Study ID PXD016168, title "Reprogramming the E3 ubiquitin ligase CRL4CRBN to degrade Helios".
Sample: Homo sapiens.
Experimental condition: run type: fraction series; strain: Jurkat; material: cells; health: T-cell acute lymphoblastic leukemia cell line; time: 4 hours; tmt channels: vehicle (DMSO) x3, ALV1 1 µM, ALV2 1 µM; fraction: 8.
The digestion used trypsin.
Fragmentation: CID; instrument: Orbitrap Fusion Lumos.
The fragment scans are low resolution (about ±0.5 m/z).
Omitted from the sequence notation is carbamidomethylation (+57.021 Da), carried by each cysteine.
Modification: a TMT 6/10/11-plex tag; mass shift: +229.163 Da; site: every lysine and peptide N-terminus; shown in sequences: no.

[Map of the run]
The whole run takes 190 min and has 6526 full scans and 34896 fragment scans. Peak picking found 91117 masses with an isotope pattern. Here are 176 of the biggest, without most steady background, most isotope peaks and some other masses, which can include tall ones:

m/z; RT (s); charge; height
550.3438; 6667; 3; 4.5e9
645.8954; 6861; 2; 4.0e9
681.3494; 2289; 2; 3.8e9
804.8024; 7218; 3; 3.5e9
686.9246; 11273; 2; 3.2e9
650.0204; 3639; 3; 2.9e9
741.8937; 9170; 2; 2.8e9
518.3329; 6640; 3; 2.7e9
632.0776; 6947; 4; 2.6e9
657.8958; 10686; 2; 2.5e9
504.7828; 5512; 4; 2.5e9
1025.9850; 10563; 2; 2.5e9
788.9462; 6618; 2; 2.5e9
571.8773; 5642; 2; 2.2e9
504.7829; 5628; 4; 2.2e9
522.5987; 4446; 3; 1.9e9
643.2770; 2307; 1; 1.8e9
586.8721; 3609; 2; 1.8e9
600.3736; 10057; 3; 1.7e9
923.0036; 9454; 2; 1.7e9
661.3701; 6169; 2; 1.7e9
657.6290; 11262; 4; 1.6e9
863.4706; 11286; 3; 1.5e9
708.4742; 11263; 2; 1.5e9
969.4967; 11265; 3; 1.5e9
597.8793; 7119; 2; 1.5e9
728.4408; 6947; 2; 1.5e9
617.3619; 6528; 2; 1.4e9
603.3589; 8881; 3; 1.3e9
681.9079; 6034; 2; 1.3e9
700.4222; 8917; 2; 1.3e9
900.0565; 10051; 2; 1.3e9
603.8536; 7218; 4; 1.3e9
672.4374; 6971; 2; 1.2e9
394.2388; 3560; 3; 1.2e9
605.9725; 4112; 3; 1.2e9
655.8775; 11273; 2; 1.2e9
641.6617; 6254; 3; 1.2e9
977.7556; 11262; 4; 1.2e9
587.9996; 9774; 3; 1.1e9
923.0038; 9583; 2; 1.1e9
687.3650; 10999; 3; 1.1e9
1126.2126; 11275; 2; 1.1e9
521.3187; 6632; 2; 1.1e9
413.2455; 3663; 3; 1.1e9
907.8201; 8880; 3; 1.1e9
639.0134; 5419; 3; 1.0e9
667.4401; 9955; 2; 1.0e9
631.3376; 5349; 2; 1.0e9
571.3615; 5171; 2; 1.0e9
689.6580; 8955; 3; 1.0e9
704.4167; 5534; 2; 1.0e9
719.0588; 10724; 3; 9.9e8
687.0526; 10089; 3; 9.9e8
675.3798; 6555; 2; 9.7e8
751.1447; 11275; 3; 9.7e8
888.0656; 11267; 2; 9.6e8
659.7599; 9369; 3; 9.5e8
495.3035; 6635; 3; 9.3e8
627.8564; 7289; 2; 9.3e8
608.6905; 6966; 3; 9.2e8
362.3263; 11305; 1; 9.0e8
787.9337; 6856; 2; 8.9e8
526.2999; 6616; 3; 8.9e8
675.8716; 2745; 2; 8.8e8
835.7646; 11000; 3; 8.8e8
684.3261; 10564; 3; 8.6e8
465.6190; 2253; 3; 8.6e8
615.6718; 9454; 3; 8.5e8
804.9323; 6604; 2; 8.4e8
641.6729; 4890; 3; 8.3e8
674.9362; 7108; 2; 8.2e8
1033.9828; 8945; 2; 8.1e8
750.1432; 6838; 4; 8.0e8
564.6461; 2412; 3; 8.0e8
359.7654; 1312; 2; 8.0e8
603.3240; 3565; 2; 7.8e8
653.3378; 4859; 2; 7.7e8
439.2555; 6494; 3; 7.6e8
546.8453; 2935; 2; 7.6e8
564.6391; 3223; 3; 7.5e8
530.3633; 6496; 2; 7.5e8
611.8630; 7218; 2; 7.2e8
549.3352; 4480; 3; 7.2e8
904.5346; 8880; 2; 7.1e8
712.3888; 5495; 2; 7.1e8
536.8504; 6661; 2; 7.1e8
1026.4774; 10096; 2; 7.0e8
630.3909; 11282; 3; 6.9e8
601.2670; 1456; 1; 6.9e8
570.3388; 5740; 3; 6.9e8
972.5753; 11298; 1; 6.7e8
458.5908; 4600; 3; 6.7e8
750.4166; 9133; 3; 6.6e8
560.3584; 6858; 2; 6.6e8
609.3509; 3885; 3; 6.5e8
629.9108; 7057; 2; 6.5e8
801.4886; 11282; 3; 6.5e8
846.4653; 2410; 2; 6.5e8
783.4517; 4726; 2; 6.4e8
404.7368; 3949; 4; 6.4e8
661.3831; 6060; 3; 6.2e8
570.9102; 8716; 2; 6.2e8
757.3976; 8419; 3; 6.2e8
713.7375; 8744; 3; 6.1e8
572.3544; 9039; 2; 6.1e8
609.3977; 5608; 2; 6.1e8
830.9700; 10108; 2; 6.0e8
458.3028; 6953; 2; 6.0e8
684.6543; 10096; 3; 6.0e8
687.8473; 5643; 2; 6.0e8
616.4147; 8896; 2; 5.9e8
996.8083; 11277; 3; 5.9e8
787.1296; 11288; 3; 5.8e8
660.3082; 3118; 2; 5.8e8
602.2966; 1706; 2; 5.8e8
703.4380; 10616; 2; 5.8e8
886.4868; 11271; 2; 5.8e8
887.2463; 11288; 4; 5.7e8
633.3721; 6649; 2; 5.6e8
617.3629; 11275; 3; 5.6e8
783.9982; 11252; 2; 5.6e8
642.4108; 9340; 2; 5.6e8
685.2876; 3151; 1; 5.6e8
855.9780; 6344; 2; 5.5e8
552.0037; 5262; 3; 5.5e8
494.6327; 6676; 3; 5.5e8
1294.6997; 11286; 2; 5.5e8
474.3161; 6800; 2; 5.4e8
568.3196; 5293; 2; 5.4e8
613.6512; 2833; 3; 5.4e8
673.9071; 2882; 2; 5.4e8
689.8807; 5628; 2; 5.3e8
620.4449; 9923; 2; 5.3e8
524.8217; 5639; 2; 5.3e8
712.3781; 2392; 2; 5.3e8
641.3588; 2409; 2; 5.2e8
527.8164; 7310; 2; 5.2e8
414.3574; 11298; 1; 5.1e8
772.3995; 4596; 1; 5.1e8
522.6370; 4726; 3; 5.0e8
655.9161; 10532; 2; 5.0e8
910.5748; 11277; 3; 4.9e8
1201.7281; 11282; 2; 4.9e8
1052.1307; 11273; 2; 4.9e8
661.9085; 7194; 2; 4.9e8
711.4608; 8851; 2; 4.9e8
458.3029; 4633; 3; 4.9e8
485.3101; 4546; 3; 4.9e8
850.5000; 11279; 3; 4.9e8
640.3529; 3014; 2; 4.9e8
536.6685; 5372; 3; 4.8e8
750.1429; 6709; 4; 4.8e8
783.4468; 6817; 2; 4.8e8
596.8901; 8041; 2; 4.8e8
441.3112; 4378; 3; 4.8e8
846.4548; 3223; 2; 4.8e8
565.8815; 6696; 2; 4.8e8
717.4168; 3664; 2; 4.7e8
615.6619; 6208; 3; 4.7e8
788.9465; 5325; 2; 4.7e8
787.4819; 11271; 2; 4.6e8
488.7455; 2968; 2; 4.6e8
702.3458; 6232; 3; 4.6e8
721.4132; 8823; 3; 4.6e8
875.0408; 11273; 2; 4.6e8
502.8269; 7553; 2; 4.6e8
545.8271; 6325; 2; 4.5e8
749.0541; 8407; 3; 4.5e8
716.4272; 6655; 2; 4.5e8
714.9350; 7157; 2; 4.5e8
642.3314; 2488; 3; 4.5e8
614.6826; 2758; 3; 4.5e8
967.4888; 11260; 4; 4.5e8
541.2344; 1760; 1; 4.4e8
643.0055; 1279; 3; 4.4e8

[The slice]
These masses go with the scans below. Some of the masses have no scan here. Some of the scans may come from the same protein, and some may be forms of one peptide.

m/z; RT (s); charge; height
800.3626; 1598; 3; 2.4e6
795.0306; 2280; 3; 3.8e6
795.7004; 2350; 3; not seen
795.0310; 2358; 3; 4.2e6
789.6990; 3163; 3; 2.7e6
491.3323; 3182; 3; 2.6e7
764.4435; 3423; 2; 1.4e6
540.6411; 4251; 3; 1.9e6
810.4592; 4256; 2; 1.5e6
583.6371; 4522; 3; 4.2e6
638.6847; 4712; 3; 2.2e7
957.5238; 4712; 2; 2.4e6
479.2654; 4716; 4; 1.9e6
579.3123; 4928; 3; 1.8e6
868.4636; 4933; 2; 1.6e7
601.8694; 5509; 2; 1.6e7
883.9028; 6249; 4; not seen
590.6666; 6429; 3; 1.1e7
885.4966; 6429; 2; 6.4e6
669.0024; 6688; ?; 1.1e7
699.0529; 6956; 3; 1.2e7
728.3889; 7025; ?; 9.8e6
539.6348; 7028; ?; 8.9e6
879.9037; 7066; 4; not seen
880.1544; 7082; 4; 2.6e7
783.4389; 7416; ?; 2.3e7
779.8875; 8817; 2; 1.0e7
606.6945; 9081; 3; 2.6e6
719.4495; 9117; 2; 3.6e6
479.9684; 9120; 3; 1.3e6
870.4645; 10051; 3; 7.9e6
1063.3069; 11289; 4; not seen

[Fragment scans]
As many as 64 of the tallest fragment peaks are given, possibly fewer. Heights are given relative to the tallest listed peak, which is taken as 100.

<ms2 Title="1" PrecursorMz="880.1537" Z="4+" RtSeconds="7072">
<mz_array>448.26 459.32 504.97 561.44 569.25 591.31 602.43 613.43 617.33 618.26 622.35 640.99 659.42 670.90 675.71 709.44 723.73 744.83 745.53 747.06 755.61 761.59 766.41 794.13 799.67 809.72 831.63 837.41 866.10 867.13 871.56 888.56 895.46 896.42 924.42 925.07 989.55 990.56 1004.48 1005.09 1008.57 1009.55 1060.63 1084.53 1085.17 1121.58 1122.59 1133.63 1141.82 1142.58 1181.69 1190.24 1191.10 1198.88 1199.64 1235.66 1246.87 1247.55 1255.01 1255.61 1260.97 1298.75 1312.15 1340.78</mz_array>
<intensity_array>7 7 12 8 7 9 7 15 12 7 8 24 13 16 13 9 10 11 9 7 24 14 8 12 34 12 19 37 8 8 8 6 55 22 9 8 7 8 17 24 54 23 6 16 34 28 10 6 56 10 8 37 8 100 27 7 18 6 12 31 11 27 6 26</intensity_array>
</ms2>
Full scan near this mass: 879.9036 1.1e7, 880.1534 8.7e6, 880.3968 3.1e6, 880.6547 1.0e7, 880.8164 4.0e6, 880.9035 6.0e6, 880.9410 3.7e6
Likeliest peptide: NDYSGEILNNCCVMEYHQATGTLSAHFR selected as M+1 (0.45); NDYSGEILNN(deam)CCVMEYHQATGTLSAHFR (0.40)
The extra dalton could be deamidation or an isotope peak.
Protein: Signal transducer and activator of transcription 5B (STAT5B, P51692)
Fragment assignments (top candidate):
| m/z | ion |
|---|---|
| 617.33 | y5 |
| 831.63 | y7 |
| 888.56 | y8 |
| 989.55 | y9 |
| 1060.63 | y10 |
| 809.72 | y14 2+ |
| 924.42 | y16 2+ |
| 1004.48 | y17 2+ |
| 1084.53 | y18 2+ |
| 723.73 | y18 3+ |
| 1141.82 | y19 2+ |
| 761.59 | y19 3+ |
| 1198.88 | y20 2+ |
| 799.67 | y20 3+ |
| 1255.01 | y21 2+ |
| 837.41 | y21 3+ |
| 622.35 | b3 |
| 709.44 | b4 |
| 766.41 | b5 |
| 895.46 | b6 |
| 1008.57 | b7 |
| 1121.58 | b8 |
| 1235.66 | b9 |
| 871.56 | y8-NH3 |
| 866.10 | y15-H2O 2+ |
| 990.56 | b7-H2O |
| 896.42 | b6 13C |
| 1009.55 | b7 13C |
| 1122.59 | b8 13C |

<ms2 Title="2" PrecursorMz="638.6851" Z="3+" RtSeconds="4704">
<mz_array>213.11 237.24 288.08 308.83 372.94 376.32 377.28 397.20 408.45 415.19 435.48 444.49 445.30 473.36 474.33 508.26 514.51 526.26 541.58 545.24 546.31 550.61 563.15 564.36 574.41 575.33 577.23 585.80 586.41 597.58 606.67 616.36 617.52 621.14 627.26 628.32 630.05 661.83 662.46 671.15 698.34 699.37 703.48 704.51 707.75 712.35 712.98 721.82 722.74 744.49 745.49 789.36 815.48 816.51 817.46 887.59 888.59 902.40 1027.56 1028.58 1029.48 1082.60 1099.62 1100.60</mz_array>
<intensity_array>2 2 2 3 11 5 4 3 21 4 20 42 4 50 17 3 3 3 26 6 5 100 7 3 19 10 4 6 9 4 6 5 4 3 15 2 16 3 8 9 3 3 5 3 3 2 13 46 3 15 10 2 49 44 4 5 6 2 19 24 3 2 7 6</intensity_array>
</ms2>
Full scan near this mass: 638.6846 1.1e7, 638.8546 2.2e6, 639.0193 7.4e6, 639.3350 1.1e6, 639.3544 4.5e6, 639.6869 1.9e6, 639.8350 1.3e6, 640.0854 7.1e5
Likeliest peptide: FPAAQAPDPSETPK (0.99)
Protein: Actin-binding LIM protein 1 (ABLIM1, O14639)
Fragment assignments:
| m/z | ion |
|---|---|
| 376.32 | y1 |
| 473.36 | y2 |
| 237.24 | y2 2+ |
| 574.41 | y3 |
| 703.48 | y4 |
| 887.59 | y6 |
| 444.49 | y6 2+ |
| 1099.62 | y8 |
| 550.61 | y8 2+ |
| 585.80 | y9 2+ |
| 616.36 | b4 |
| 744.49 | b5 |
| 372.94 | b5 2+ |
| 815.48 | b6 |
| 408.45 | b6 2+ |
| 1027.56 | b8 |
| 671.15 | b11 2+ |
| 721.82 | b12 2+ |
| 1082.60 | y8-NH3 |

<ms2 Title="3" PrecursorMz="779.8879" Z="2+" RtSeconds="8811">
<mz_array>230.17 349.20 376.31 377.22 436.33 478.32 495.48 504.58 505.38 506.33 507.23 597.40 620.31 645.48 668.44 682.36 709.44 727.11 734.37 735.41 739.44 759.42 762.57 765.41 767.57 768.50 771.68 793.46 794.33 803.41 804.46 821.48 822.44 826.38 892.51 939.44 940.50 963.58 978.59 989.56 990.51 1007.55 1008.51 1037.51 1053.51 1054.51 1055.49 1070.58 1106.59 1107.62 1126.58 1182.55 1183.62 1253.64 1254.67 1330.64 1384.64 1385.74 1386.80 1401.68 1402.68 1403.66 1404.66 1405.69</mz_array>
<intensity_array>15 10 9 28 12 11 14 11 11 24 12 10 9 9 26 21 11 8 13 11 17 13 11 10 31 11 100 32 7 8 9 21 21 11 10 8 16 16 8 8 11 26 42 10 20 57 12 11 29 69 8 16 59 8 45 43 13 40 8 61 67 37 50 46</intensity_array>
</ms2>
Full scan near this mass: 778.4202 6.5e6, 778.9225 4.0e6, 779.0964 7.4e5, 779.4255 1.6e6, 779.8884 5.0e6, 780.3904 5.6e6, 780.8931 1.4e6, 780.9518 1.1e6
Likeliest peptide: FENNSWVFMR (0.99)
Protein: mRNA-capping enzyme (RNGTT, O60942)
Fragment assignments:
| m/z | ion |
|---|---|
| 939.44 | y7 |
| 1053.51 | y8 |
| 1182.55 | y9 |
| 377.22 | b1 |
| 506.33 | b2 |
| 620.31 | b3 |
| 734.37 | b4 |
| 821.48 | b5 |
| 1007.55 | b6 |
| 1106.59 | b7 |
| 1253.64 | b8 |
| 1384.64 | b9 |
| 436.33 | y3-NH3 |
| 803.41 | b5-H2O |
| 804.46 | b5-NH3 |
| 989.56 | b6-H2O |
| 990.51 | b6-NH3 |
| 349.20 | a1 |
| 478.32 | a2 |

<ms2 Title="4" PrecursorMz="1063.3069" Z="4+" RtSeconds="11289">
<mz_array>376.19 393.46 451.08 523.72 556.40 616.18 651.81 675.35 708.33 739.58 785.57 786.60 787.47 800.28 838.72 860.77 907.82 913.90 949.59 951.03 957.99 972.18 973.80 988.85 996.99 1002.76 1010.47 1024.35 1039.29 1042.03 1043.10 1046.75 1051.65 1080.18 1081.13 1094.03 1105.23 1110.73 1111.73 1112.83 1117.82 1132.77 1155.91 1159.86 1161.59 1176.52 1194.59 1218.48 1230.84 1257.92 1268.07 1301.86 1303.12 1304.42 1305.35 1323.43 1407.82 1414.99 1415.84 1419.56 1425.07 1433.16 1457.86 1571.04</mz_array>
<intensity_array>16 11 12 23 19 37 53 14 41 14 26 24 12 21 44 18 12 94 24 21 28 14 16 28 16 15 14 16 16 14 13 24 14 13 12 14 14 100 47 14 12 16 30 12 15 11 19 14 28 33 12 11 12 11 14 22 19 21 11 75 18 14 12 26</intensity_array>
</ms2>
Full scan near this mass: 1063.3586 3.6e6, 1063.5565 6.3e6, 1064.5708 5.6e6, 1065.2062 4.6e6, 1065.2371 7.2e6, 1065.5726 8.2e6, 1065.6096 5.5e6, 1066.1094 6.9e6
Likeliest peptide: ALELLNYLAALNDDGDLTELGSMMAEFPLDPQLAK (0.90)
Protein: ATP-dependent RNA helicase DHX15 (DHX15, O43143)
Fragment assignments:
| m/z | ion |
|---|---|
| 785.57 | y5 |
| 393.46 | y5 2+ |
| 451.08 | y6 2+ |
| 1110.73 | y8 |
| 1257.92 | y9 |
| 1457.86 | y11 |
| 860.77 | y13 2+ |
| 1218.48 | y20 2+ |
| 1304.42 | y22 2+ |
| 1046.75 | b7 |
| 1159.86 | b8 |
| 1230.84 | b9 |
| 616.18 | b9 2+ |
| 1301.86 | b10 |
| 1414.99 | b11 |
| 708.33 | b11 2+ |
| 1433.16 | b25 2+ |
| 1571.04 | b27 2+ or y12-H2O |
| 1111.73 | y8 13C |
| 1415.84 | b11 13C |

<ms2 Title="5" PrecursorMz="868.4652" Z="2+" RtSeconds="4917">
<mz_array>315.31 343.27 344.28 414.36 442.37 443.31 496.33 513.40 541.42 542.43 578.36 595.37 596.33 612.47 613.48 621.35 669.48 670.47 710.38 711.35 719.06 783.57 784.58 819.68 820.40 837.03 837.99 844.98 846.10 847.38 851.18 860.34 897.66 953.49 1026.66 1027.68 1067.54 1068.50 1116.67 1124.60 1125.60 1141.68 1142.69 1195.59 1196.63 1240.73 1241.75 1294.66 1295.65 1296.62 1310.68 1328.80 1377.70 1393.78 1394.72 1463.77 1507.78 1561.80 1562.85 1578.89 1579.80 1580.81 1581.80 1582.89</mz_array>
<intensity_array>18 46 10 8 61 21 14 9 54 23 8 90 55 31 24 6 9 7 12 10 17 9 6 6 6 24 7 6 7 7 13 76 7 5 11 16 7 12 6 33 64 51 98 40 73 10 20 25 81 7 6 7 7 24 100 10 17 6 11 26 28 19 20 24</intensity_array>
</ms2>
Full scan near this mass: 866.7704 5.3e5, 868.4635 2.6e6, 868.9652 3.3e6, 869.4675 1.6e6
Likeliest peptide: IVVAGNNEDVSFSR (0.99)
Protein: Mitochondrial fission factor (MFF, Q9GZY8)
Fragment assignments:
| m/z | ion |
|---|---|
| 496.33 | y4 |
| 595.37 | y5 |
| 710.38 | y6 |
| 953.49 | y8 |
| 1067.54 | y9 |
| 1124.60 | y10 |
| 1195.59 | y11 |
| 1294.66 | y12 |
| 1393.78 | y13 |
| 343.27 | b1 |
| 442.37 | b2 |
| 541.42 | b3 |
| 612.47 | b4 |
| 669.48 | b5 |
| 783.57 | b6 |
| 897.66 | b7 |
| 1026.66 | b8 |
| 1141.68 | b9 |
| 1240.73 | b10 |
| 1561.80 | b13 |
| 578.36 | y5-NH3 |
| 1310.68 | b11-NH3 |
| 315.31 | a1 |
| 414.36 | a2 |
| 513.40 | a3 |
| 860.34 | precursor-NH3 2+ |
| 443.31 | b2 13C |
| 542.43 | b3 13C |

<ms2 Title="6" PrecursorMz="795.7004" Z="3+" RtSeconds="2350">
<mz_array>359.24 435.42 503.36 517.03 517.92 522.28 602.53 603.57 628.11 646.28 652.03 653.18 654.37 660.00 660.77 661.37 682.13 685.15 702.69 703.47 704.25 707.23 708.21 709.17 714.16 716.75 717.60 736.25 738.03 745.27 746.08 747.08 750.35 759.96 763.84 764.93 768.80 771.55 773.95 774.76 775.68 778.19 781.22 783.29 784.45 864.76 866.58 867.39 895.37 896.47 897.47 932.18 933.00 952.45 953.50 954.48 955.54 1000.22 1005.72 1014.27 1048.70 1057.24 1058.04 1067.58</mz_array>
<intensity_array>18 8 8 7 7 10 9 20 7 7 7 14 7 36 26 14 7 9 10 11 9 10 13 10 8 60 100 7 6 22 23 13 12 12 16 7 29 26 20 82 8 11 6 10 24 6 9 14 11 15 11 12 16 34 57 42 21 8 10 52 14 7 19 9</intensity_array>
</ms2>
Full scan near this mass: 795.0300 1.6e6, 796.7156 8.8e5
Likeliest peptide: HSM(ox)GPGGYGDNLGGGQMYSPR selected as M+2 (0.70); HSM(ox)GPGGYGDN(deam)LGGGQMYSPR selected as M+1 (0.25)
The extra dalton could be deamidation or an isotope peak.
Protein: Pre-B-cell leukemia transcription factor 2 (PBX2, P40425)
Fragment assignments (top candidate):
| m/z | ion |
|---|---|
| 359.24 | y3 |
| 522.28 | y4 |
| 653.18 | y5 |
| 781.22 | y6 |
| 895.37 | y8 |
| 952.45 | y9 |
| 435.42 | b7 2+ |
| 517.03 | b8 2+ |
| 660.00 | b11 2+ |
| 716.75 | b12 2+ |
| 745.27 | b13 2+ |
| 654.37 | y5 13C |

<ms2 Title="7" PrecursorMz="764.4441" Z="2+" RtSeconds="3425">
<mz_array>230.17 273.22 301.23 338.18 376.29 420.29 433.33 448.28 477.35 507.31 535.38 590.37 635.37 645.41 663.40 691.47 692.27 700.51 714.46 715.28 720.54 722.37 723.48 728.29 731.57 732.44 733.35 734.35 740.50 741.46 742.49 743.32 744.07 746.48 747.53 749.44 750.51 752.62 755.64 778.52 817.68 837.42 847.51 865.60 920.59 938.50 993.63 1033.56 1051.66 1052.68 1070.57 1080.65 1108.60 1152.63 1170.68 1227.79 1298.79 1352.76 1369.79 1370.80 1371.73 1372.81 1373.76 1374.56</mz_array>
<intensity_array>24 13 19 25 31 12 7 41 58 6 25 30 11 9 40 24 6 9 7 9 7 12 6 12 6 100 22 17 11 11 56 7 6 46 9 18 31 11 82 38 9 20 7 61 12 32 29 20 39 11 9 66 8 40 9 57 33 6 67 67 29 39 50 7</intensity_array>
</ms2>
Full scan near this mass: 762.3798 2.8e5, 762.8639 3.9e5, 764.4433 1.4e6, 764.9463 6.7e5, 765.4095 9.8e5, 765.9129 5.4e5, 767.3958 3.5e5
Likeliest peptide: AFSQSSTLTK (0.99)
Protein: Zinc finger protein 430 (ZNF430, Q9H8G1)
Fragment assignments:
| m/z | ion |
|---|---|
| 376.29 | y1 |
| 477.35 | y2 |
| 590.37 | y3 |
| 691.47 | y4 |
| 778.52 | y5 |
| 865.60 | y6 |
| 433.33 | y6 2+ |
| 993.63 | y7 |
| 1080.65 | y8 |
| 1227.79 | y9 |
| 301.23 | b1 |
| 448.28 | b2 |
| 535.38 | b3 |
| 663.40 | b4 |
| 750.51 | b5 |
| 837.42 | b6 |
| 938.50 | b7 |
| 1051.66 | b8 |
| 1152.63 | b9 |
| 847.51 | y6-H2O |
| 645.41 | b4-H2O |
| 732.44 | b5-H2O |
| 920.59 | b7-H2O |
| 1033.56 | b8-H2O |
| 273.22 | a1 |
| 420.29 | a2 |
| 507.31 | a3 |
| 635.37 | a4 |
| 755.64 | precursor-H2O 2+ |
| 733.35 | b5-H2O 13C |
| 1052.68 | b8 13C |

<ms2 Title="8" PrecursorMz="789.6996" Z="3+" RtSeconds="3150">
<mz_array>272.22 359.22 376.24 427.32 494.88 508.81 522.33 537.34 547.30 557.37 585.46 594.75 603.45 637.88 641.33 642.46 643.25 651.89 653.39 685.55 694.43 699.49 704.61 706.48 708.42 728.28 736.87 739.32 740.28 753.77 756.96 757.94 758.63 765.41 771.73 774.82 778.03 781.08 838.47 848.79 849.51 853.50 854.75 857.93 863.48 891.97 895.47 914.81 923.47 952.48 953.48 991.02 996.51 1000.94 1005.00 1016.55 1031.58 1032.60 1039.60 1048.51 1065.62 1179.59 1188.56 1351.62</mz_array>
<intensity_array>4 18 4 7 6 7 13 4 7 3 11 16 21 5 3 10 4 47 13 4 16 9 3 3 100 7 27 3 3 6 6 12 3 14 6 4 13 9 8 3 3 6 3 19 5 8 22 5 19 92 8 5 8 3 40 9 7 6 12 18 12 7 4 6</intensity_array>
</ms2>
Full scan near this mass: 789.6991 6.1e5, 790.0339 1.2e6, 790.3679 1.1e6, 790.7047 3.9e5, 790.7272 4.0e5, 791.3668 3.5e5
Likeliest peptide: HSMGPGGYGDNLGGGQMYSPR (0.99)
Protein: Pre-B-cell leukemia transcription factor 2 (PBX2, P40425)
Fragment assignments:
| m/z | ion |
|---|---|
| 272.22 | y2 |
| 359.22 | y3 |
| 522.33 | y4 |
| 653.39 | y5 |
| 838.47 | y7 |
| 895.47 | y8 |
| 952.48 | y9 |
| 1065.62 | y10 |
| 1179.59 | y11 |
| 1351.62 | y13 |
| 757.94 | y14 2+ |
| 863.48 | y17 2+ |
| 891.97 | y18 2+ |
| 1000.94 | y20 2+ |
| 585.46 | b3 |
| 642.46 | b4 |
| 739.32 | b5 |
| 853.50 | b7 |
| 427.32 | b7 2+ |
| 1016.55 | b8 |
| 508.81 | b8 2+ |
| 537.34 | b9 2+ |
| 1188.56 | b10 |
| 594.75 | b10 2+ |
| 651.89 | b11 2+ |
| 708.42 | b12 2+ |
| 736.87 | b13 2+ |
| 765.41 | b14 2+ |
| 857.93 | b16 2+ |
| 923.47 | b17 2+ |
| 1005.00 | b18 2+ |
| 699.49 | b12-H2O 2+ |
| 1039.60 | b19-H2O 2+ |
| 557.37 | a3 |
| 1048.51 | b19 2+ or y10-NH3 |
| 953.48 | y9 13C |

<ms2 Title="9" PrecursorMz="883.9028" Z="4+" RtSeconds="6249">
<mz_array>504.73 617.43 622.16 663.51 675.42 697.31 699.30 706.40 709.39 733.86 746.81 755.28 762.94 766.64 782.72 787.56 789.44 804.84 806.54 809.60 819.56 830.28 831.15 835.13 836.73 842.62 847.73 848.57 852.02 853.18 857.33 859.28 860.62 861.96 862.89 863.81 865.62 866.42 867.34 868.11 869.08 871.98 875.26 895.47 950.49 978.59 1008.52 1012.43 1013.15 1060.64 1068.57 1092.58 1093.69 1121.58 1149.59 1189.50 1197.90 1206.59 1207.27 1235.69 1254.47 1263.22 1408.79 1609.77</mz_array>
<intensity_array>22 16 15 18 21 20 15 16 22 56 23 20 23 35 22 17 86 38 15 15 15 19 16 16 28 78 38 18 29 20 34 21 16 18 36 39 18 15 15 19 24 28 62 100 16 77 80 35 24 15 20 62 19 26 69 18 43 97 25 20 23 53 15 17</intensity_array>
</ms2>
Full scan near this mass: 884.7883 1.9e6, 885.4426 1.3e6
Likeliest peptide: NDYSGEILNNCCVM(ox)EYHQATGTLSAHFR (0.99)
Protein: Signal transducer and activator of transcription 5B (STAT5B, P51692)
Fragment assignments:
| m/z | ion |
|---|---|
| 617.43 | y5 |
| 1060.64 | y10 |
| 663.51 | y12 2+ |
| 809.60 | y14 2+ |
| 1012.43 | y17 2+ |
| 1092.58 | y18 2+ |
| 1149.59 | y19 2+ |
| 1206.59 | y20 2+ |
| 804.84 | y20 3+ |
| 1263.22 | y21 2+ |
| 842.62 | y21 3+ |
| 709.39 | b4 |
| 895.47 | b6 |
| 1008.52 | b7 |
| 1121.58 | b8 |
| 1235.69 | b9 |
| 622.16 | b3 or y16 3+ |
| 675.42 | y17 3+ or b10 2+ |
| 766.64 | b5 or y19 3+ |

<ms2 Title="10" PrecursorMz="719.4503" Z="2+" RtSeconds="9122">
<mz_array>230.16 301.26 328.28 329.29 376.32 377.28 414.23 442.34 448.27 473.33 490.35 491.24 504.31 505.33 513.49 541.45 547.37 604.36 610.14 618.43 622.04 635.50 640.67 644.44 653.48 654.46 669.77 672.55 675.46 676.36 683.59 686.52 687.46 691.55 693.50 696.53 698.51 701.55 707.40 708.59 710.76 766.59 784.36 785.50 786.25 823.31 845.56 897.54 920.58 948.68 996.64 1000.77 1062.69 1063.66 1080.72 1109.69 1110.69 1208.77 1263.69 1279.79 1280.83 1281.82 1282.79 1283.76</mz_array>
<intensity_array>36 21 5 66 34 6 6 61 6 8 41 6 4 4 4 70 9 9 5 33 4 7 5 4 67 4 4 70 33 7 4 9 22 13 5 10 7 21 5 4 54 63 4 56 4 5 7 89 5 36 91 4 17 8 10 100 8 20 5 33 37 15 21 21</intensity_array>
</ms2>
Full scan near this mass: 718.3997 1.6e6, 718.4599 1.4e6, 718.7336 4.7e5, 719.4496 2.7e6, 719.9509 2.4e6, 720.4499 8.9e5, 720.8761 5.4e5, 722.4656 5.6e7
Likeliest peptide: VIVMLYNK (0.99)
Protein: Nipped-B-like protein (NIPBL, Q6KC79)
Fragment assignments:
| m/z | ion |
|---|---|
| 376.32 | y1 |
| 490.35 | y2 |
| 653.48 | y3 |
| 766.59 | y4 |
| 897.54 | y5 |
| 996.64 | y6 |
| 1109.69 | y7 |
| 329.29 | b1 |
| 442.34 | b2 |
| 541.45 | b3 |
| 672.55 | b4 |
| 785.50 | b5 |
| 948.68 | b6 |
| 1062.69 | b7 |
| 473.33 | y2-NH3 |
| 635.50 | y3-H2O |
| 301.26 | a1 |
| 414.23 | a2 |
| 513.49 | a3 |
| 644.44 | a4 |
| 920.58 | a6 |
| 710.76 | precursor-H2O 2+ |
| 377.28 | y1 13C |
| 491.24 | y2 13C |
| 1063.66 | b7 13C |
| 1110.69 | y7 13C |

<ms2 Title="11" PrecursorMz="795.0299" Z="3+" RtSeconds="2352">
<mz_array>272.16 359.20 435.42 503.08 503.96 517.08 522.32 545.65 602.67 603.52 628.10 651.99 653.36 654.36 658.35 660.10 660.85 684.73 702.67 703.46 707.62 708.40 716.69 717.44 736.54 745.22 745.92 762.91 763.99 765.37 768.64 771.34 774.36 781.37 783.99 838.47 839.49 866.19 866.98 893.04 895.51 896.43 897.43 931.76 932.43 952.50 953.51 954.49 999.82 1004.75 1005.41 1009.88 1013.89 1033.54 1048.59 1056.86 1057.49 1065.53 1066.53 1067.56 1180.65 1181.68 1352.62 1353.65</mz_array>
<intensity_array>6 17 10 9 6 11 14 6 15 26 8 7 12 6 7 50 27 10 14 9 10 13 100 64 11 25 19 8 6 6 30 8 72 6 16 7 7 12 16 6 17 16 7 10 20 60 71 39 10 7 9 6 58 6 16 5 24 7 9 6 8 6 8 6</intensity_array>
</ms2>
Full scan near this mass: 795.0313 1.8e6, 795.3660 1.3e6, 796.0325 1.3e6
Compared with scan 8, the neutral mass is about 15.99 Da heavier. The peaks in common include scan 8's y2, y3, y4, y5, y7, y8, y9 and y10. Shifted by that mass, divided by the ion's charge: scan 8's b4 to 658.35, b7 2+ to 435.42, b8 2+ to 517.08, b10 2+ to 602.67, b11 2+ to 660.10.
Likeliest peptide: HSM(ox)GPGGYGDNLGGGQMYSPR (0.99)
Protein: Pre-B-cell leukemia transcription factor 2 (PBX2, P40425)
Fragment assignments:
| m/z | ion |
|---|---|
| 272.16 | y2 |
| 359.20 | y3 |
| 522.32 | y4 |
| 653.36 | y5 |
| 781.37 | y6 |
| 838.47 | y7 |
| 895.51 | y8 |
| 952.50 | y9 |
| 1065.53 | y10 |
| 658.35 | b4 |
| 435.42 | b7 2+ |
| 517.08 | b8 2+ |
| 602.67 | b10 2+ |
| 660.10 | b11 2+ |
| 716.69 | b12 2+ |
| 745.22 | b13 2+ |
| 866.19 | b16 2+ |
| 931.76 | b17 2+ |
| 1056.86 | b19 2+ |
| 707.62 | b12-H2O 2+ |
| 654.36 | y5 13C |

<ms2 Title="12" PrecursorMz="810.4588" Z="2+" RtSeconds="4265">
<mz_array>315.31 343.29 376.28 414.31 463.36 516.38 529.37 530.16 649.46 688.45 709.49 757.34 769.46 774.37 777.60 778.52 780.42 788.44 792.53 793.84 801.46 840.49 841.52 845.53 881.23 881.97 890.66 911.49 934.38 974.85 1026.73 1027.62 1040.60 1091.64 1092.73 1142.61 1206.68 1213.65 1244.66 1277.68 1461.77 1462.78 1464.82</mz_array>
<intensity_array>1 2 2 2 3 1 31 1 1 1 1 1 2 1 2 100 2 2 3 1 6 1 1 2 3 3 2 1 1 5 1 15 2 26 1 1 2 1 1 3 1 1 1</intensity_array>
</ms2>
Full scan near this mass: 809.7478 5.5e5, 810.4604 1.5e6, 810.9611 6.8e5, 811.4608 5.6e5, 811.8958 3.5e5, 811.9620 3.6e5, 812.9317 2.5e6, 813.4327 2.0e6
Likeliest peptide: IADPTLAEM(ox)GK (0.99)
Protein: Pyridoxal-dependent decarboxylase domain-containing protein 1 (PDXDC1, Q6P996) (or a close relative)
Fragment assignments:
| m/z | ion |
|---|---|
| 376.28 | y1 |
| 1091.64 | y8 |
| 1277.68 | y10 |
| 529.37 | b3 |
| 840.49 | b6 |
| 1040.60 | b8 |
| 1244.66 | b10 |
| 801.46 | precursor-H2O 2+ |
| 1092.73 | y8 13C |

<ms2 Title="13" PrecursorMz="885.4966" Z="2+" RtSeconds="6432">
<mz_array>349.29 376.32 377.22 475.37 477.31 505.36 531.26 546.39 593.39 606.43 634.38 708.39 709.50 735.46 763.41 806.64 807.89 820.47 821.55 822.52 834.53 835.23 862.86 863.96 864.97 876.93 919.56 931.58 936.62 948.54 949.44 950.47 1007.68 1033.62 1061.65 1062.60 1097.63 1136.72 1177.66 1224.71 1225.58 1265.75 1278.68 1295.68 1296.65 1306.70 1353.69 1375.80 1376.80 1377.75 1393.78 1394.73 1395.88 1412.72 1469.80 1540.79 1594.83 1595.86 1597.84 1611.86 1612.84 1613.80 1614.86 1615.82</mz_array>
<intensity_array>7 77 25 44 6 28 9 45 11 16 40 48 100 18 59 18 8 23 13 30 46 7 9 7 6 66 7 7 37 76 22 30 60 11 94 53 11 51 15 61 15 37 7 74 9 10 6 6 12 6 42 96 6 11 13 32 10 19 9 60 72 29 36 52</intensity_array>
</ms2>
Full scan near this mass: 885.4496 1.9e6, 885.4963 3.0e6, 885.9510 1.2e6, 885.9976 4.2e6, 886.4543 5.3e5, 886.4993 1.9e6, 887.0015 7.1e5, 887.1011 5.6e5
Likeliest peptide: FQEEANIYAVK (0.99)
Protein: Pre-B-cell leukemia transcription factor 2 (PBX2, P40425)
Fragment assignments:
| m/z | ion |
|---|---|
| 376.32 | y1 |
| 475.37 | y2 |
| 546.39 | y3 |
| 709.50 | y4 |
| 822.52 | y5 |
| 936.62 | y6 |
| 1007.68 | y7 |
| 1136.72 | y8 |
| 1265.75 | y9 |
| 1393.78 | y10 |
| 505.36 | b2 |
| 634.38 | b3 |
| 763.41 | b4 |
| 834.53 | b5 |
| 948.54 | b6 |
| 1061.65 | b7 |
| 1224.71 | b8 |
| 1295.68 | b9 |
| 1394.73 | b10 |
| 919.56 | y6-NH3 |
| 1375.80 | y10-H2O |
| 931.58 | b6-NH3 |
| 1278.68 | b9-NH3 |
| 349.29 | a1 |
| 477.31 | a2 |
| 606.43 | a3 |
| 735.46 | a4 |
| 1033.62 | a7 |
| 1376.80 | b10-H2O or y10-NH3 |
| 949.44 | b6 13C |
| 1062.60 | b7 13C |
| 1225.58 | b8 13C |
| 1296.65 | b9 13C |
| 1395.88 | b10 13C |

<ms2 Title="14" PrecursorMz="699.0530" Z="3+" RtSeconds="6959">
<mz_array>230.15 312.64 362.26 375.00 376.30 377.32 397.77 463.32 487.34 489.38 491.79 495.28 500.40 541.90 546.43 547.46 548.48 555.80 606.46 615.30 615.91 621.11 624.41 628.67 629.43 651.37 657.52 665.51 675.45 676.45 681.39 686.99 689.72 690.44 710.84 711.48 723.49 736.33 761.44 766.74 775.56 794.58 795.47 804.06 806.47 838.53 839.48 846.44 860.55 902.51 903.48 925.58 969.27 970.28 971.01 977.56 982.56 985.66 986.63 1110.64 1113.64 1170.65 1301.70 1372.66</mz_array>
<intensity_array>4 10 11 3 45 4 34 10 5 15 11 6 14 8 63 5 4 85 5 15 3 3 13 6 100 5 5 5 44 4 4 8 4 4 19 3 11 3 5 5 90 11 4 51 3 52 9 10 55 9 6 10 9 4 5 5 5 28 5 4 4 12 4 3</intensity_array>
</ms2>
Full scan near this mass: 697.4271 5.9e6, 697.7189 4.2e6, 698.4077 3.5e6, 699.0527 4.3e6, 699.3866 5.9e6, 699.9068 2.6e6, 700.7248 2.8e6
Likeliest peptide: GLSHVAMGQFYEGIK (0.99)
Protein: Tetratricopeptide repeat protein 13 (TTC13, Q8NBP0)
Fragment assignments:
| m/z | ion |
|---|---|
| 376.30 | y1 |
| 489.38 | y2 |
| 546.43 | y3 |
| 675.45 | y4 |
| 838.53 | y5 |
| 985.66 | y6 |
| 1113.64 | y7 |
| 1170.65 | y8 |
| 1301.70 | y9 |
| 651.37 | y9 2+ |
| 1372.66 | y10 |
| 686.99 | y10 2+ |
| 487.34 | b3 |
| 624.41 | b4 |
| 312.64 | b4 2+ |
| 723.49 | b5 |
| 362.26 | b5 2+ |
| 794.58 | b6 |
| 397.77 | b6 2+ |
| 925.58 | b7 |
| 463.32 | b7 2+ |
| 982.56 | b8 |
| 491.79 | b8 2+ |
| 1110.64 | b9 |
| 555.80 | b9 2+ |
| 629.43 | b10 2+ |
| 710.84 | b11 2+ |
| 775.56 | b12 2+ |
| 804.06 | b13 2+ |
| 860.55 | b14 2+ |
| 657.52 | y4-H2O |
| 606.46 | b4-H2O |
| 377.32 | y1 13C |
| 547.46 | y3 13C |
| 676.45 | y4 13C |
| 795.47 | b6 13C |
| 839.48 | y5 13C |
| 986.63 | y6 13C |

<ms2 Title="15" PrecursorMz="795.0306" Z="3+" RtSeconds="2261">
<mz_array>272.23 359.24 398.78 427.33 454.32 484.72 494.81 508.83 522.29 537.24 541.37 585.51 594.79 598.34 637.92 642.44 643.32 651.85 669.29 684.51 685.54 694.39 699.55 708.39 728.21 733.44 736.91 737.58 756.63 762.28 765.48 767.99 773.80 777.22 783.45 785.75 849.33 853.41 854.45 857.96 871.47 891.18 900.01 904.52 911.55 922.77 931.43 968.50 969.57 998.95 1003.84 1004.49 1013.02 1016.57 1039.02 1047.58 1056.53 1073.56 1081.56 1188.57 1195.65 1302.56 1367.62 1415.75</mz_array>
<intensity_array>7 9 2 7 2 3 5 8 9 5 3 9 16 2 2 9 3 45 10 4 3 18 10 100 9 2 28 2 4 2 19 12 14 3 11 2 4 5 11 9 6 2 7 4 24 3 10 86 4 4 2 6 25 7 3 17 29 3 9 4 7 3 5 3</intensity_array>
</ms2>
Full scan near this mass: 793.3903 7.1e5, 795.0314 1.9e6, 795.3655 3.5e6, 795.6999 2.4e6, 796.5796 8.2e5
Same precursor as scan 11, but 2 min earlier. A modification may sit on another residue here, which would move the fragments between the two sites. Recurring here: that scan's b17 2+, b19 2+, y2, y3 and y4.
Likeliest peptide: HSMGPGGYGDNLGGGQM(ox)YSPR (0.99)
Protein: Pre-B-cell leukemia transcription factor 2 (PBX2, P40425)
Fragment assignments:
| m/z | ion |
|---|---|
| 272.23 | y2 |
| 359.24 | y3 |
| 522.29 | y4 |
| 669.29 | y5 |
| 854.45 | y7 |
| 911.55 | y8 |
| 968.50 | y9 |
| 484.72 | y9 2+ |
| 1081.56 | y10 |
| 541.37 | y10 2+ |
| 1195.65 | y11 |
| 1367.62 | y13 |
| 684.51 | y13 2+ |
| 871.47 | y17 2+ |
| 900.01 | y18 2+ |
| 454.32 | b2 |
| 585.51 | b3 |
| 642.44 | b4 |
| 398.78 | b6 2+ |
| 853.41 | b7 |
| 427.33 | b7 2+ |
| 1016.57 | b8 |
| 508.83 | b8 2+ |
| 1073.56 | b9 |
| 537.24 | b9 2+ |
| 1188.57 | b10 |
| 594.79 | b10 2+ |
| 1302.56 | b11 |
| 651.85 | b11 2+ |
| 1415.75 | b12 |
| 708.39 | b12 2+ |
| 736.91 | b13 2+ |
| 765.48 | b14 2+ |
| 857.96 | b16 2+ |
| 931.43 | b17 2+ |
| 1013.02 | b18 2+ |
| 1056.53 | b19 2+ |
| 699.55 | b12-H2O 2+ |
| 1047.58 | b19-H2O 2+ |
| 728.21 | b13-H2O 2+ or b13-NH3 2+ |
| 643.32 | b4 13C |
| 969.57 | y9 13C |

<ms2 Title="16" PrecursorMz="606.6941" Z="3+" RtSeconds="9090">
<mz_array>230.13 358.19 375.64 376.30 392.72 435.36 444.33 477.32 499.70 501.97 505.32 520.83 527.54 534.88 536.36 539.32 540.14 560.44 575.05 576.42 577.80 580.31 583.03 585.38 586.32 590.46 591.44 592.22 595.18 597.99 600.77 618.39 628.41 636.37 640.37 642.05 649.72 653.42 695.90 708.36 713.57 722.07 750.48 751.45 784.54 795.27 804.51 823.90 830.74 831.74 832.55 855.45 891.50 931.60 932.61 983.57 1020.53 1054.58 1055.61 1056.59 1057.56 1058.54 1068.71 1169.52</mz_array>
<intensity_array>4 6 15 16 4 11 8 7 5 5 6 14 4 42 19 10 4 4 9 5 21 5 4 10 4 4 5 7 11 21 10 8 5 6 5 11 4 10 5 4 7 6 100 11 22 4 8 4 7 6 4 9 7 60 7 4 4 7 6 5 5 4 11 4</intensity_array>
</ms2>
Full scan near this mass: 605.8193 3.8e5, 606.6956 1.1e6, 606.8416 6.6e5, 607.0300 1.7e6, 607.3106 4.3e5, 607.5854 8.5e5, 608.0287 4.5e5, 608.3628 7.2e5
Likeliest peptide: GLLSLAFHPNYK (0.99)
Protein: Hedgehog-interacting protein (HHIP, Q96QV1)
Fragment assignments:
| m/z | ion |
|---|---|
| 376.30 | y1 |
| 539.32 | y2 |
| 653.42 | y3 |
| 750.48 | y4 |
| 375.64 | y4 2+ |
| 444.33 | y5 2+ |
| 713.57 | b5 |
| 784.54 | b6 |
| 931.60 | b7 |
| 1068.71 | b8 |
| 534.88 | b8 2+ |
| 640.37 | b10 2+ |
| 722.07 | b11 2+ |
| 636.37 | y3-NH3 |
| 600.77 | precursor-H2O 3+ |
| 540.14 | y2 13C |
| 751.45 | y4 13C |
| 932.61 | b7 13C |

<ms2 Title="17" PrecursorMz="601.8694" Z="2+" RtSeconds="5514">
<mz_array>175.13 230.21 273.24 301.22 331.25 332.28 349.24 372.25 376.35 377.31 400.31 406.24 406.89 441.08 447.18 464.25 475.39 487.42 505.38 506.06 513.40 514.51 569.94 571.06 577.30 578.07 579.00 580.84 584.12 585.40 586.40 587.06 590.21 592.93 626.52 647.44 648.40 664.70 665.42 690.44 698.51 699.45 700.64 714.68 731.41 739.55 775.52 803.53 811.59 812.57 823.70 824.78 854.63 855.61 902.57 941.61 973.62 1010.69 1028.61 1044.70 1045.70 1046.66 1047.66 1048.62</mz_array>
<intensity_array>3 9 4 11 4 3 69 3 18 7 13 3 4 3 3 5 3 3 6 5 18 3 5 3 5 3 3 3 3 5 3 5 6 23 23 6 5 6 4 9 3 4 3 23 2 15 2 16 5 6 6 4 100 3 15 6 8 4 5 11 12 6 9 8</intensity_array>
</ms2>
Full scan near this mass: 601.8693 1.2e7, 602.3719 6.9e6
Likeliest peptide: AVLLLDSSR (0.99)
Protein: Jerky protein homolog (JRK, O75564)
Fragment assignments:
| m/z | ion |
|---|---|
| 175.13 | y1 |
| 349.24 | y3 |
| 464.25 | y4 |
| 577.30 | y5 |
| 690.44 | y6 |
| 803.53 | y7 |
| 902.57 | y8 |
| 301.22 | b1 |
| 400.31 | b2 |
| 513.40 | b3 |
| 626.52 | b4 |
| 739.55 | b5 |
| 854.63 | b6 |
| 941.61 | b7 |
| 1028.61 | b8 |
| 331.25 | y3-H2O |
| 447.18 | y4-NH3 |
| 1010.69 | b8-H2O |
| 273.24 | a1 |
| 372.25 | a2 |
| 592.93 | precursor-H2O 2+ |
| 514.51 | b3 13C |
| 855.61 | b6 13C |

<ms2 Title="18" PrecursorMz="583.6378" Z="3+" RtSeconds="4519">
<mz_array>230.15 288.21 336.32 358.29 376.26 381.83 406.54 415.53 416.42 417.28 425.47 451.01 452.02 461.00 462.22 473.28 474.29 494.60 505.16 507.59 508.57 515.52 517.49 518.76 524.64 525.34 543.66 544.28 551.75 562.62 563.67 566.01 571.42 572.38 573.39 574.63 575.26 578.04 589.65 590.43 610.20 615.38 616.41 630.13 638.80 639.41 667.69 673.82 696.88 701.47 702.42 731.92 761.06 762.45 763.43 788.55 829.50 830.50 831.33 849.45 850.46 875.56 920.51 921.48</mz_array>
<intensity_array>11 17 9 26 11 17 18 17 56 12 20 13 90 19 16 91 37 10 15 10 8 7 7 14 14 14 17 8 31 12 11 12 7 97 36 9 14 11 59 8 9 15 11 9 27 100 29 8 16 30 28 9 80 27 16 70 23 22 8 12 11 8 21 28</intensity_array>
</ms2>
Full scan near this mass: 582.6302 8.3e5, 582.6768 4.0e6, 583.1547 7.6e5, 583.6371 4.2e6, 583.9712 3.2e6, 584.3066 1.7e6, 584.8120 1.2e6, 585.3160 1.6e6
Likeliest peptide: QPCFSAQEVGQLR (0.99)
Protein: Jerky protein homolog (JRK, O75564)
Fragment assignments:
| m/z | ion |
|---|---|
| 288.21 | y2 |
| 416.42 | y3 |
| 473.28 | y4 |
| 572.38 | y5 |
| 701.47 | y6 |
| 829.50 | y7 |
| 415.53 | y7 2+ |
| 451.01 | y8 2+ |
| 494.60 | y9 2+ |
| 358.29 | b1 |
| 615.38 | b3 |
| 762.45 | b4 |
| 849.45 | b5 |
| 920.51 | b6 |
| 461.00 | b6 2+ |
| 589.65 | b8 2+ |
| 452.02 | b6-H2O 2+ |
| 638.80 | b9 2+ or y11-H2O 2+ |
| 417.28 | y3 13C |
| 474.29 | y4 13C |
| 573.39 | y5 13C |
| 763.43 | b4 13C |

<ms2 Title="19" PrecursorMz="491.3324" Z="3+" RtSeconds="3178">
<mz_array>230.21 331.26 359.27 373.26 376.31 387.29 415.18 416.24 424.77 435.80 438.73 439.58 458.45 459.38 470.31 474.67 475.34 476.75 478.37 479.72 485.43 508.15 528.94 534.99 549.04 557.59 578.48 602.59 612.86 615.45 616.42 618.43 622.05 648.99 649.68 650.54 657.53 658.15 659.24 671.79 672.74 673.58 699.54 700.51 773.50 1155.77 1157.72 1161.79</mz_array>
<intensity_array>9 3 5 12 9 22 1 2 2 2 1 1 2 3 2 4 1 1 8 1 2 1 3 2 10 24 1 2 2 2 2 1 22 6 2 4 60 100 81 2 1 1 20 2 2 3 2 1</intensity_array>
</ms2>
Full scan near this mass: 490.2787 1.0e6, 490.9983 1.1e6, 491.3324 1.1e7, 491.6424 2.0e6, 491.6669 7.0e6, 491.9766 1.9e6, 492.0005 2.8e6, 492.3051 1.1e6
Likeliest peptide: EGKPLLK (0.80)
Protein: Elongation factor 2 (EEF2, P13639), if the peptide is right
Fragment assignments:
| m/z | ion |
|---|---|
| 376.31 | y1 |
| 699.54 | y4 |
| 528.94 | y5 2+ |
| 557.59 | y6 2+ |
| 359.27 | b1 |
| 387.29 | b3 2+ |
| 435.80 | b4 2+ |
| 549.04 | b6 2+ |
| 331.26 | a1 |
| 485.43 | precursor-H2O 3+ |
| 700.51 | y4 13C |

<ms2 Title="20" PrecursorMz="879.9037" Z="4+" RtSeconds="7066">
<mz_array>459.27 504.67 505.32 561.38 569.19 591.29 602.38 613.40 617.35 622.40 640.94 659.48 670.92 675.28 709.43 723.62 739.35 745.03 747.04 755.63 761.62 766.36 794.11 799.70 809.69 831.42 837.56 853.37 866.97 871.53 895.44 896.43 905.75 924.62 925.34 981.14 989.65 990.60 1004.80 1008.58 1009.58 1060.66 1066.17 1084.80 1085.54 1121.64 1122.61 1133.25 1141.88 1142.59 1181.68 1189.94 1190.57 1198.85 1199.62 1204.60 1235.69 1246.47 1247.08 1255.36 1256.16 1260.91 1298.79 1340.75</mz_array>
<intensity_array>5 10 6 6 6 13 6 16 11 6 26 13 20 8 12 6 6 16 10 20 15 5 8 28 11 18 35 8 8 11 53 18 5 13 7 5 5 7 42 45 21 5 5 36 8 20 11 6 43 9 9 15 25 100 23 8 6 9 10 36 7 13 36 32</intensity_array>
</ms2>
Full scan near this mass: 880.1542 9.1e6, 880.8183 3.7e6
Relative to scan 9, this peptide measures about 16.00 Da lighter. Shared peaks include that scan's b4, b6, b7, b8, b9, y5, y10 and y14 2+. Moved by the same mass, divided by the ion's charge: scan 9's y17 2+ to 1004.80, y18 2+ to 1084.80, y19 2+ to 1141.88, y20 2+ to 1198.85, y20 3+ to 799.70.
Likeliest peptide: NDYSGEILNNCCVMEYHQATGTLSAHFR (0.99)
Protein: Signal transducer and activator of transcription 5B (STAT5B, P51692)
Fragment assignments:
| m/z | ion |
|---|---|
| 617.35 | y5 |
| 831.42 | y7 |
| 989.65 | y9 |
| 1060.66 | y10 |
| 745.03 | y13 2+ |
| 809.69 | y14 2+ |
| 924.62 | y16 2+ |
| 1004.80 | y17 2+ |
| 1084.80 | y18 2+ |
| 723.62 | y18 3+ |
| 1141.88 | y19 2+ |
| 761.62 | y19 3+ |
| 1198.85 | y20 2+ |
| 799.70 | y20 3+ |
| 1255.36 | y21 2+ |
| 622.40 | b3 |
| 709.43 | b4 |
| 766.36 | b5 |
| 895.44 | b6 |
| 1008.58 | b7 |
| 1121.64 | b8 |
| 1235.69 | b9 |
| 871.53 | y8-NH3 |
| 990.60 | b7-H2O |
| 896.43 | b6 13C |
| 1009.58 | b7 13C |
| 1122.61 | b8 13C |

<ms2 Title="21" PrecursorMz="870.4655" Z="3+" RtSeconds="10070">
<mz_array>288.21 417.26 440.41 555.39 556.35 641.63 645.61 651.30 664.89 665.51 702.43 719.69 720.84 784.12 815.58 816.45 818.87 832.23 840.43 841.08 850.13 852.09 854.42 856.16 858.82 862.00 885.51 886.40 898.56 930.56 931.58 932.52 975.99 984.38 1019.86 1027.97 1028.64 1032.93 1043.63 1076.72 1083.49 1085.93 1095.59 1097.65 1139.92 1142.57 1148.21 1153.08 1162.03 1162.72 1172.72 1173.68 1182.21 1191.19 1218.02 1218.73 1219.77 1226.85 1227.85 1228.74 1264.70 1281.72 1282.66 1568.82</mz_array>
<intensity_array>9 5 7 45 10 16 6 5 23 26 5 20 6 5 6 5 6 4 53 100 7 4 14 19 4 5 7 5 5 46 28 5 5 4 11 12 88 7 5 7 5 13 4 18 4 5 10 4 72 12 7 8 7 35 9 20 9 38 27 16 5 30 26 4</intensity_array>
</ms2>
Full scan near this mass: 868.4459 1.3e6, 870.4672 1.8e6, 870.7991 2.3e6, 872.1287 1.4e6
Likeliest peptide: PLDFLDLERPPTTPQNEEIR (0.99)
Protein: Mitochondrial fission factor (MFF, Q9GZY8)
Fragment assignments:
| m/z | ion |
|---|---|
| 288.21 | y2 |
| 417.26 | y3 |
| 885.51 | y7 |
| 1281.72 | y11 |
| 641.63 | y11 2+ |
| 719.69 | y12 2+ |
| 784.12 | y13 2+ |
| 840.43 | y14 2+ |
| 1027.97 | y17 2+ |
| 1085.93 | y18 2+ |
| 440.41 | b2 |
| 555.39 | b3 |
| 702.43 | b4 |
| 815.58 | b5 |
| 930.56 | b6 |
| 1043.63 | b7 |
| 1172.72 | b8 |
| 664.89 | b9 2+ |
| 1032.93 | b16 2+ |
| 1162.03 | b18 2+ |
| 1218.02 | b19 2+ |
| 1264.70 | y11-NH3 |
| 1076.72 | y18-H2O 2+ |
| 854.42 | b13-H2O 2+ or b13-NH3 2+ |
| 556.35 | b3 13C |
| 886.40 | y7 13C |
| 931.58 | b6 13C |
| 1282.66 | y11 13C |

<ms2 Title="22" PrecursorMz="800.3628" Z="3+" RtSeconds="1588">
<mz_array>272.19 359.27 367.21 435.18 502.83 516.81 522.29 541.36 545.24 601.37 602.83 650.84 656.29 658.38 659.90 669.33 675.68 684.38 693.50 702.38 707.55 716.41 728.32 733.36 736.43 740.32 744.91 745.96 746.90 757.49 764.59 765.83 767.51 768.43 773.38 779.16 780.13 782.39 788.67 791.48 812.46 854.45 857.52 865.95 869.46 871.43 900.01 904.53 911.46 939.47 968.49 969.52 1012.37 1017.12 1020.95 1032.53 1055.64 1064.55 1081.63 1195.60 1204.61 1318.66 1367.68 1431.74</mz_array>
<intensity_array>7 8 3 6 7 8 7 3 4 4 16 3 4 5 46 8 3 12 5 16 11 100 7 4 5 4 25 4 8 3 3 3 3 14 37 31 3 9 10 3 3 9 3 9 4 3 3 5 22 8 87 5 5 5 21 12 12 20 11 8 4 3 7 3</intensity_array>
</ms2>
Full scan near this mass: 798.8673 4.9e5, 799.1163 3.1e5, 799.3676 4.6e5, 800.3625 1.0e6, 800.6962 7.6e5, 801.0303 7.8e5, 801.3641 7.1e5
Against scan 15, the neutral mass is about 16.00 Da heavier. The peaks in common include that scan's y9, y10, y10 2+, y11, y13, y13 2+, y17 2+ and y18 2+. Shifted by that mass, divided by the ion's charge: scan 15's b3 to 601.37, b4 to 658.38, b7 to 869.46, b8 to 1032.53, b8 2+ to 516.81.
Likeliest peptide: HSM(ox)GPGGYGDNLGGGQM(ox)YSPR (0.99)
Protein: Pre-B-cell leukemia transcription factor 2 (PBX2, P40425)
Fragment assignments:
| m/z | ion |
|---|---|
| 272.19 | y2 |
| 359.27 | y3 |
| 522.29 | y4 |
| 669.33 | y5 |
| 854.45 | y7 |
| 911.46 | y8 |
| 968.49 | y9 |
| 1081.63 | y10 |
| 541.36 | y10 2+ |
| 1195.60 | y11 |
| 1367.68 | y13 |
| 684.38 | y13 2+ |
| 871.43 | y17 2+ |
| 900.01 | y18 2+ |
| 1017.12 | y20 2+ |
| 367.21 | b1 |
| 601.37 | b3 |
| 658.38 | b4 |
| 812.46 | b6 |
| 869.46 | b7 |
| 1032.53 | b8 |
| 516.81 | b8 2+ |
| 1204.61 | b10 |
| 602.83 | b10 2+ |
| 1318.66 | b11 |
| 659.90 | b11 2+ |
| 1431.74 | b12 |
| 716.41 | b12 2+ |
| 744.91 | b13 2+ |
| 773.38 | b14 2+ |
| 865.95 | b16 2+ |
| 939.47 | b17 2+ |
| 1020.95 | b18 2+ |
| 650.84 | b11-H2O 2+ |
| 707.55 | b12-H2O 2+ |
| 1055.64 | b19-H2O 2+ |
| 1064.55 | b19 2+ or y10-NH3 |
| 969.52 | y9 13C |

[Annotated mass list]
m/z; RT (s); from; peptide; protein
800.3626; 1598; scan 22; HSM(ox)GPGGYGDNLGGGQM(ox)YSPR; PBX2
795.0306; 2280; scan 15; HSMGPGGYGDNLGGGQM(ox)YSPR; PBX2
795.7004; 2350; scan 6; HSM(ox)GPGGYGDNLGGGQMYSPR selected as M+2 (uncertain); PBX2
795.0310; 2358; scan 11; HSM(ox)GPGGYGDNLGGGQMYSPR; PBX2
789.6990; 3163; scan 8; HSMGPGGYGDNLGGGQMYSPR; PBX2
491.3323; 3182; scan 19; EGKPLLK (uncertain); EEF2, if the peptide is right
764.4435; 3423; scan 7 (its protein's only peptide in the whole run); AFSQSSTLTK; ZNF430 (rests on one peptide)
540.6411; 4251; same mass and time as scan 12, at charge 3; IADPTLAEM(ox)GK; PDXDC1 (or a close relative)
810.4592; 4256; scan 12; IADPTLAEM(ox)GK; PDXDC1 (or a close relative)
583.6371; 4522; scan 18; QPCFSAQEVGQLR; JRK
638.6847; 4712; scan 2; FPAAQAPDPSETPK; ABLIM1
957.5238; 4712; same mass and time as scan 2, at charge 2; FPAAQAPDPSETPK; ABLIM1
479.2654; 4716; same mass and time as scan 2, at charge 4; FPAAQAPDPSETPK; ABLIM1
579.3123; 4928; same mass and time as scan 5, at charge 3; IVVAGNNEDVSFSR; MFF
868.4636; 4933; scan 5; IVVAGNNEDVSFSR; MFF
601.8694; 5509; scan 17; AVLLLDSSR; JRK
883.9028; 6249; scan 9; NDYSGEILNNCCVM(ox)EYHQATGTLSAHFR; STAT5B
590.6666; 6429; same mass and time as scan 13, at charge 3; FQEEANIYAVK; PBX2
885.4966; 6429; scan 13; FQEEANIYAVK; PBX2
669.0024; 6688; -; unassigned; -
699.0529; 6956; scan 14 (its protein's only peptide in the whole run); GLSHVAMGQFYEGIK; TTC13 (rests on one peptide)
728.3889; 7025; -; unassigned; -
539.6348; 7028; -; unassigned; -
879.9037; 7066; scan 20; NDYSGEILNNCCVMEYHQATGTLSAHFR; STAT5B
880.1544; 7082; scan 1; NDYSGEILNNCCVMEYHQATGTLSAHFR selected as M+1 (uncertain); STAT5B
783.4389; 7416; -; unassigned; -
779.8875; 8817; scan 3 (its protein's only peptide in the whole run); FENNSWVFMR; RNGTT (rests on one peptide)
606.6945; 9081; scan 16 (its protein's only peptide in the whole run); GLLSLAFHPNYK; HHIP (rests on one peptide)
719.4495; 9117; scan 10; VIVMLYNK; NIPBL
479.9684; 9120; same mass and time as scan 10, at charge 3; VIVMLYNK; NIPBL
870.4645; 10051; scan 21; PLDFLDLERPPTTPQNEEIR; MFF
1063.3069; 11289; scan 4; ALELLNYLAALNDDGDLTELGSMMAEFPLDPQLAK; DHX15

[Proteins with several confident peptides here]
- Scans 5 and 21: 2 peptides of Mitochondrial fission factor (MFF, Q9GZY8). These scans cover residues 83-96 and 126-145 of its 342 residues.
- Scans 6, 8, 11, 13, 15 and 22: 2 peptides of Pre-B-cell leukemia transcription factor 2 (PBX2, P40425). These scans cover residues 309-319 and 377-397 of its 430 residues.
- Scans 17 and 18: 2 peptides of Jerky protein homolog (JRK, O75564). These scans cover residues 294-302 and 504-516 of its 556 residues.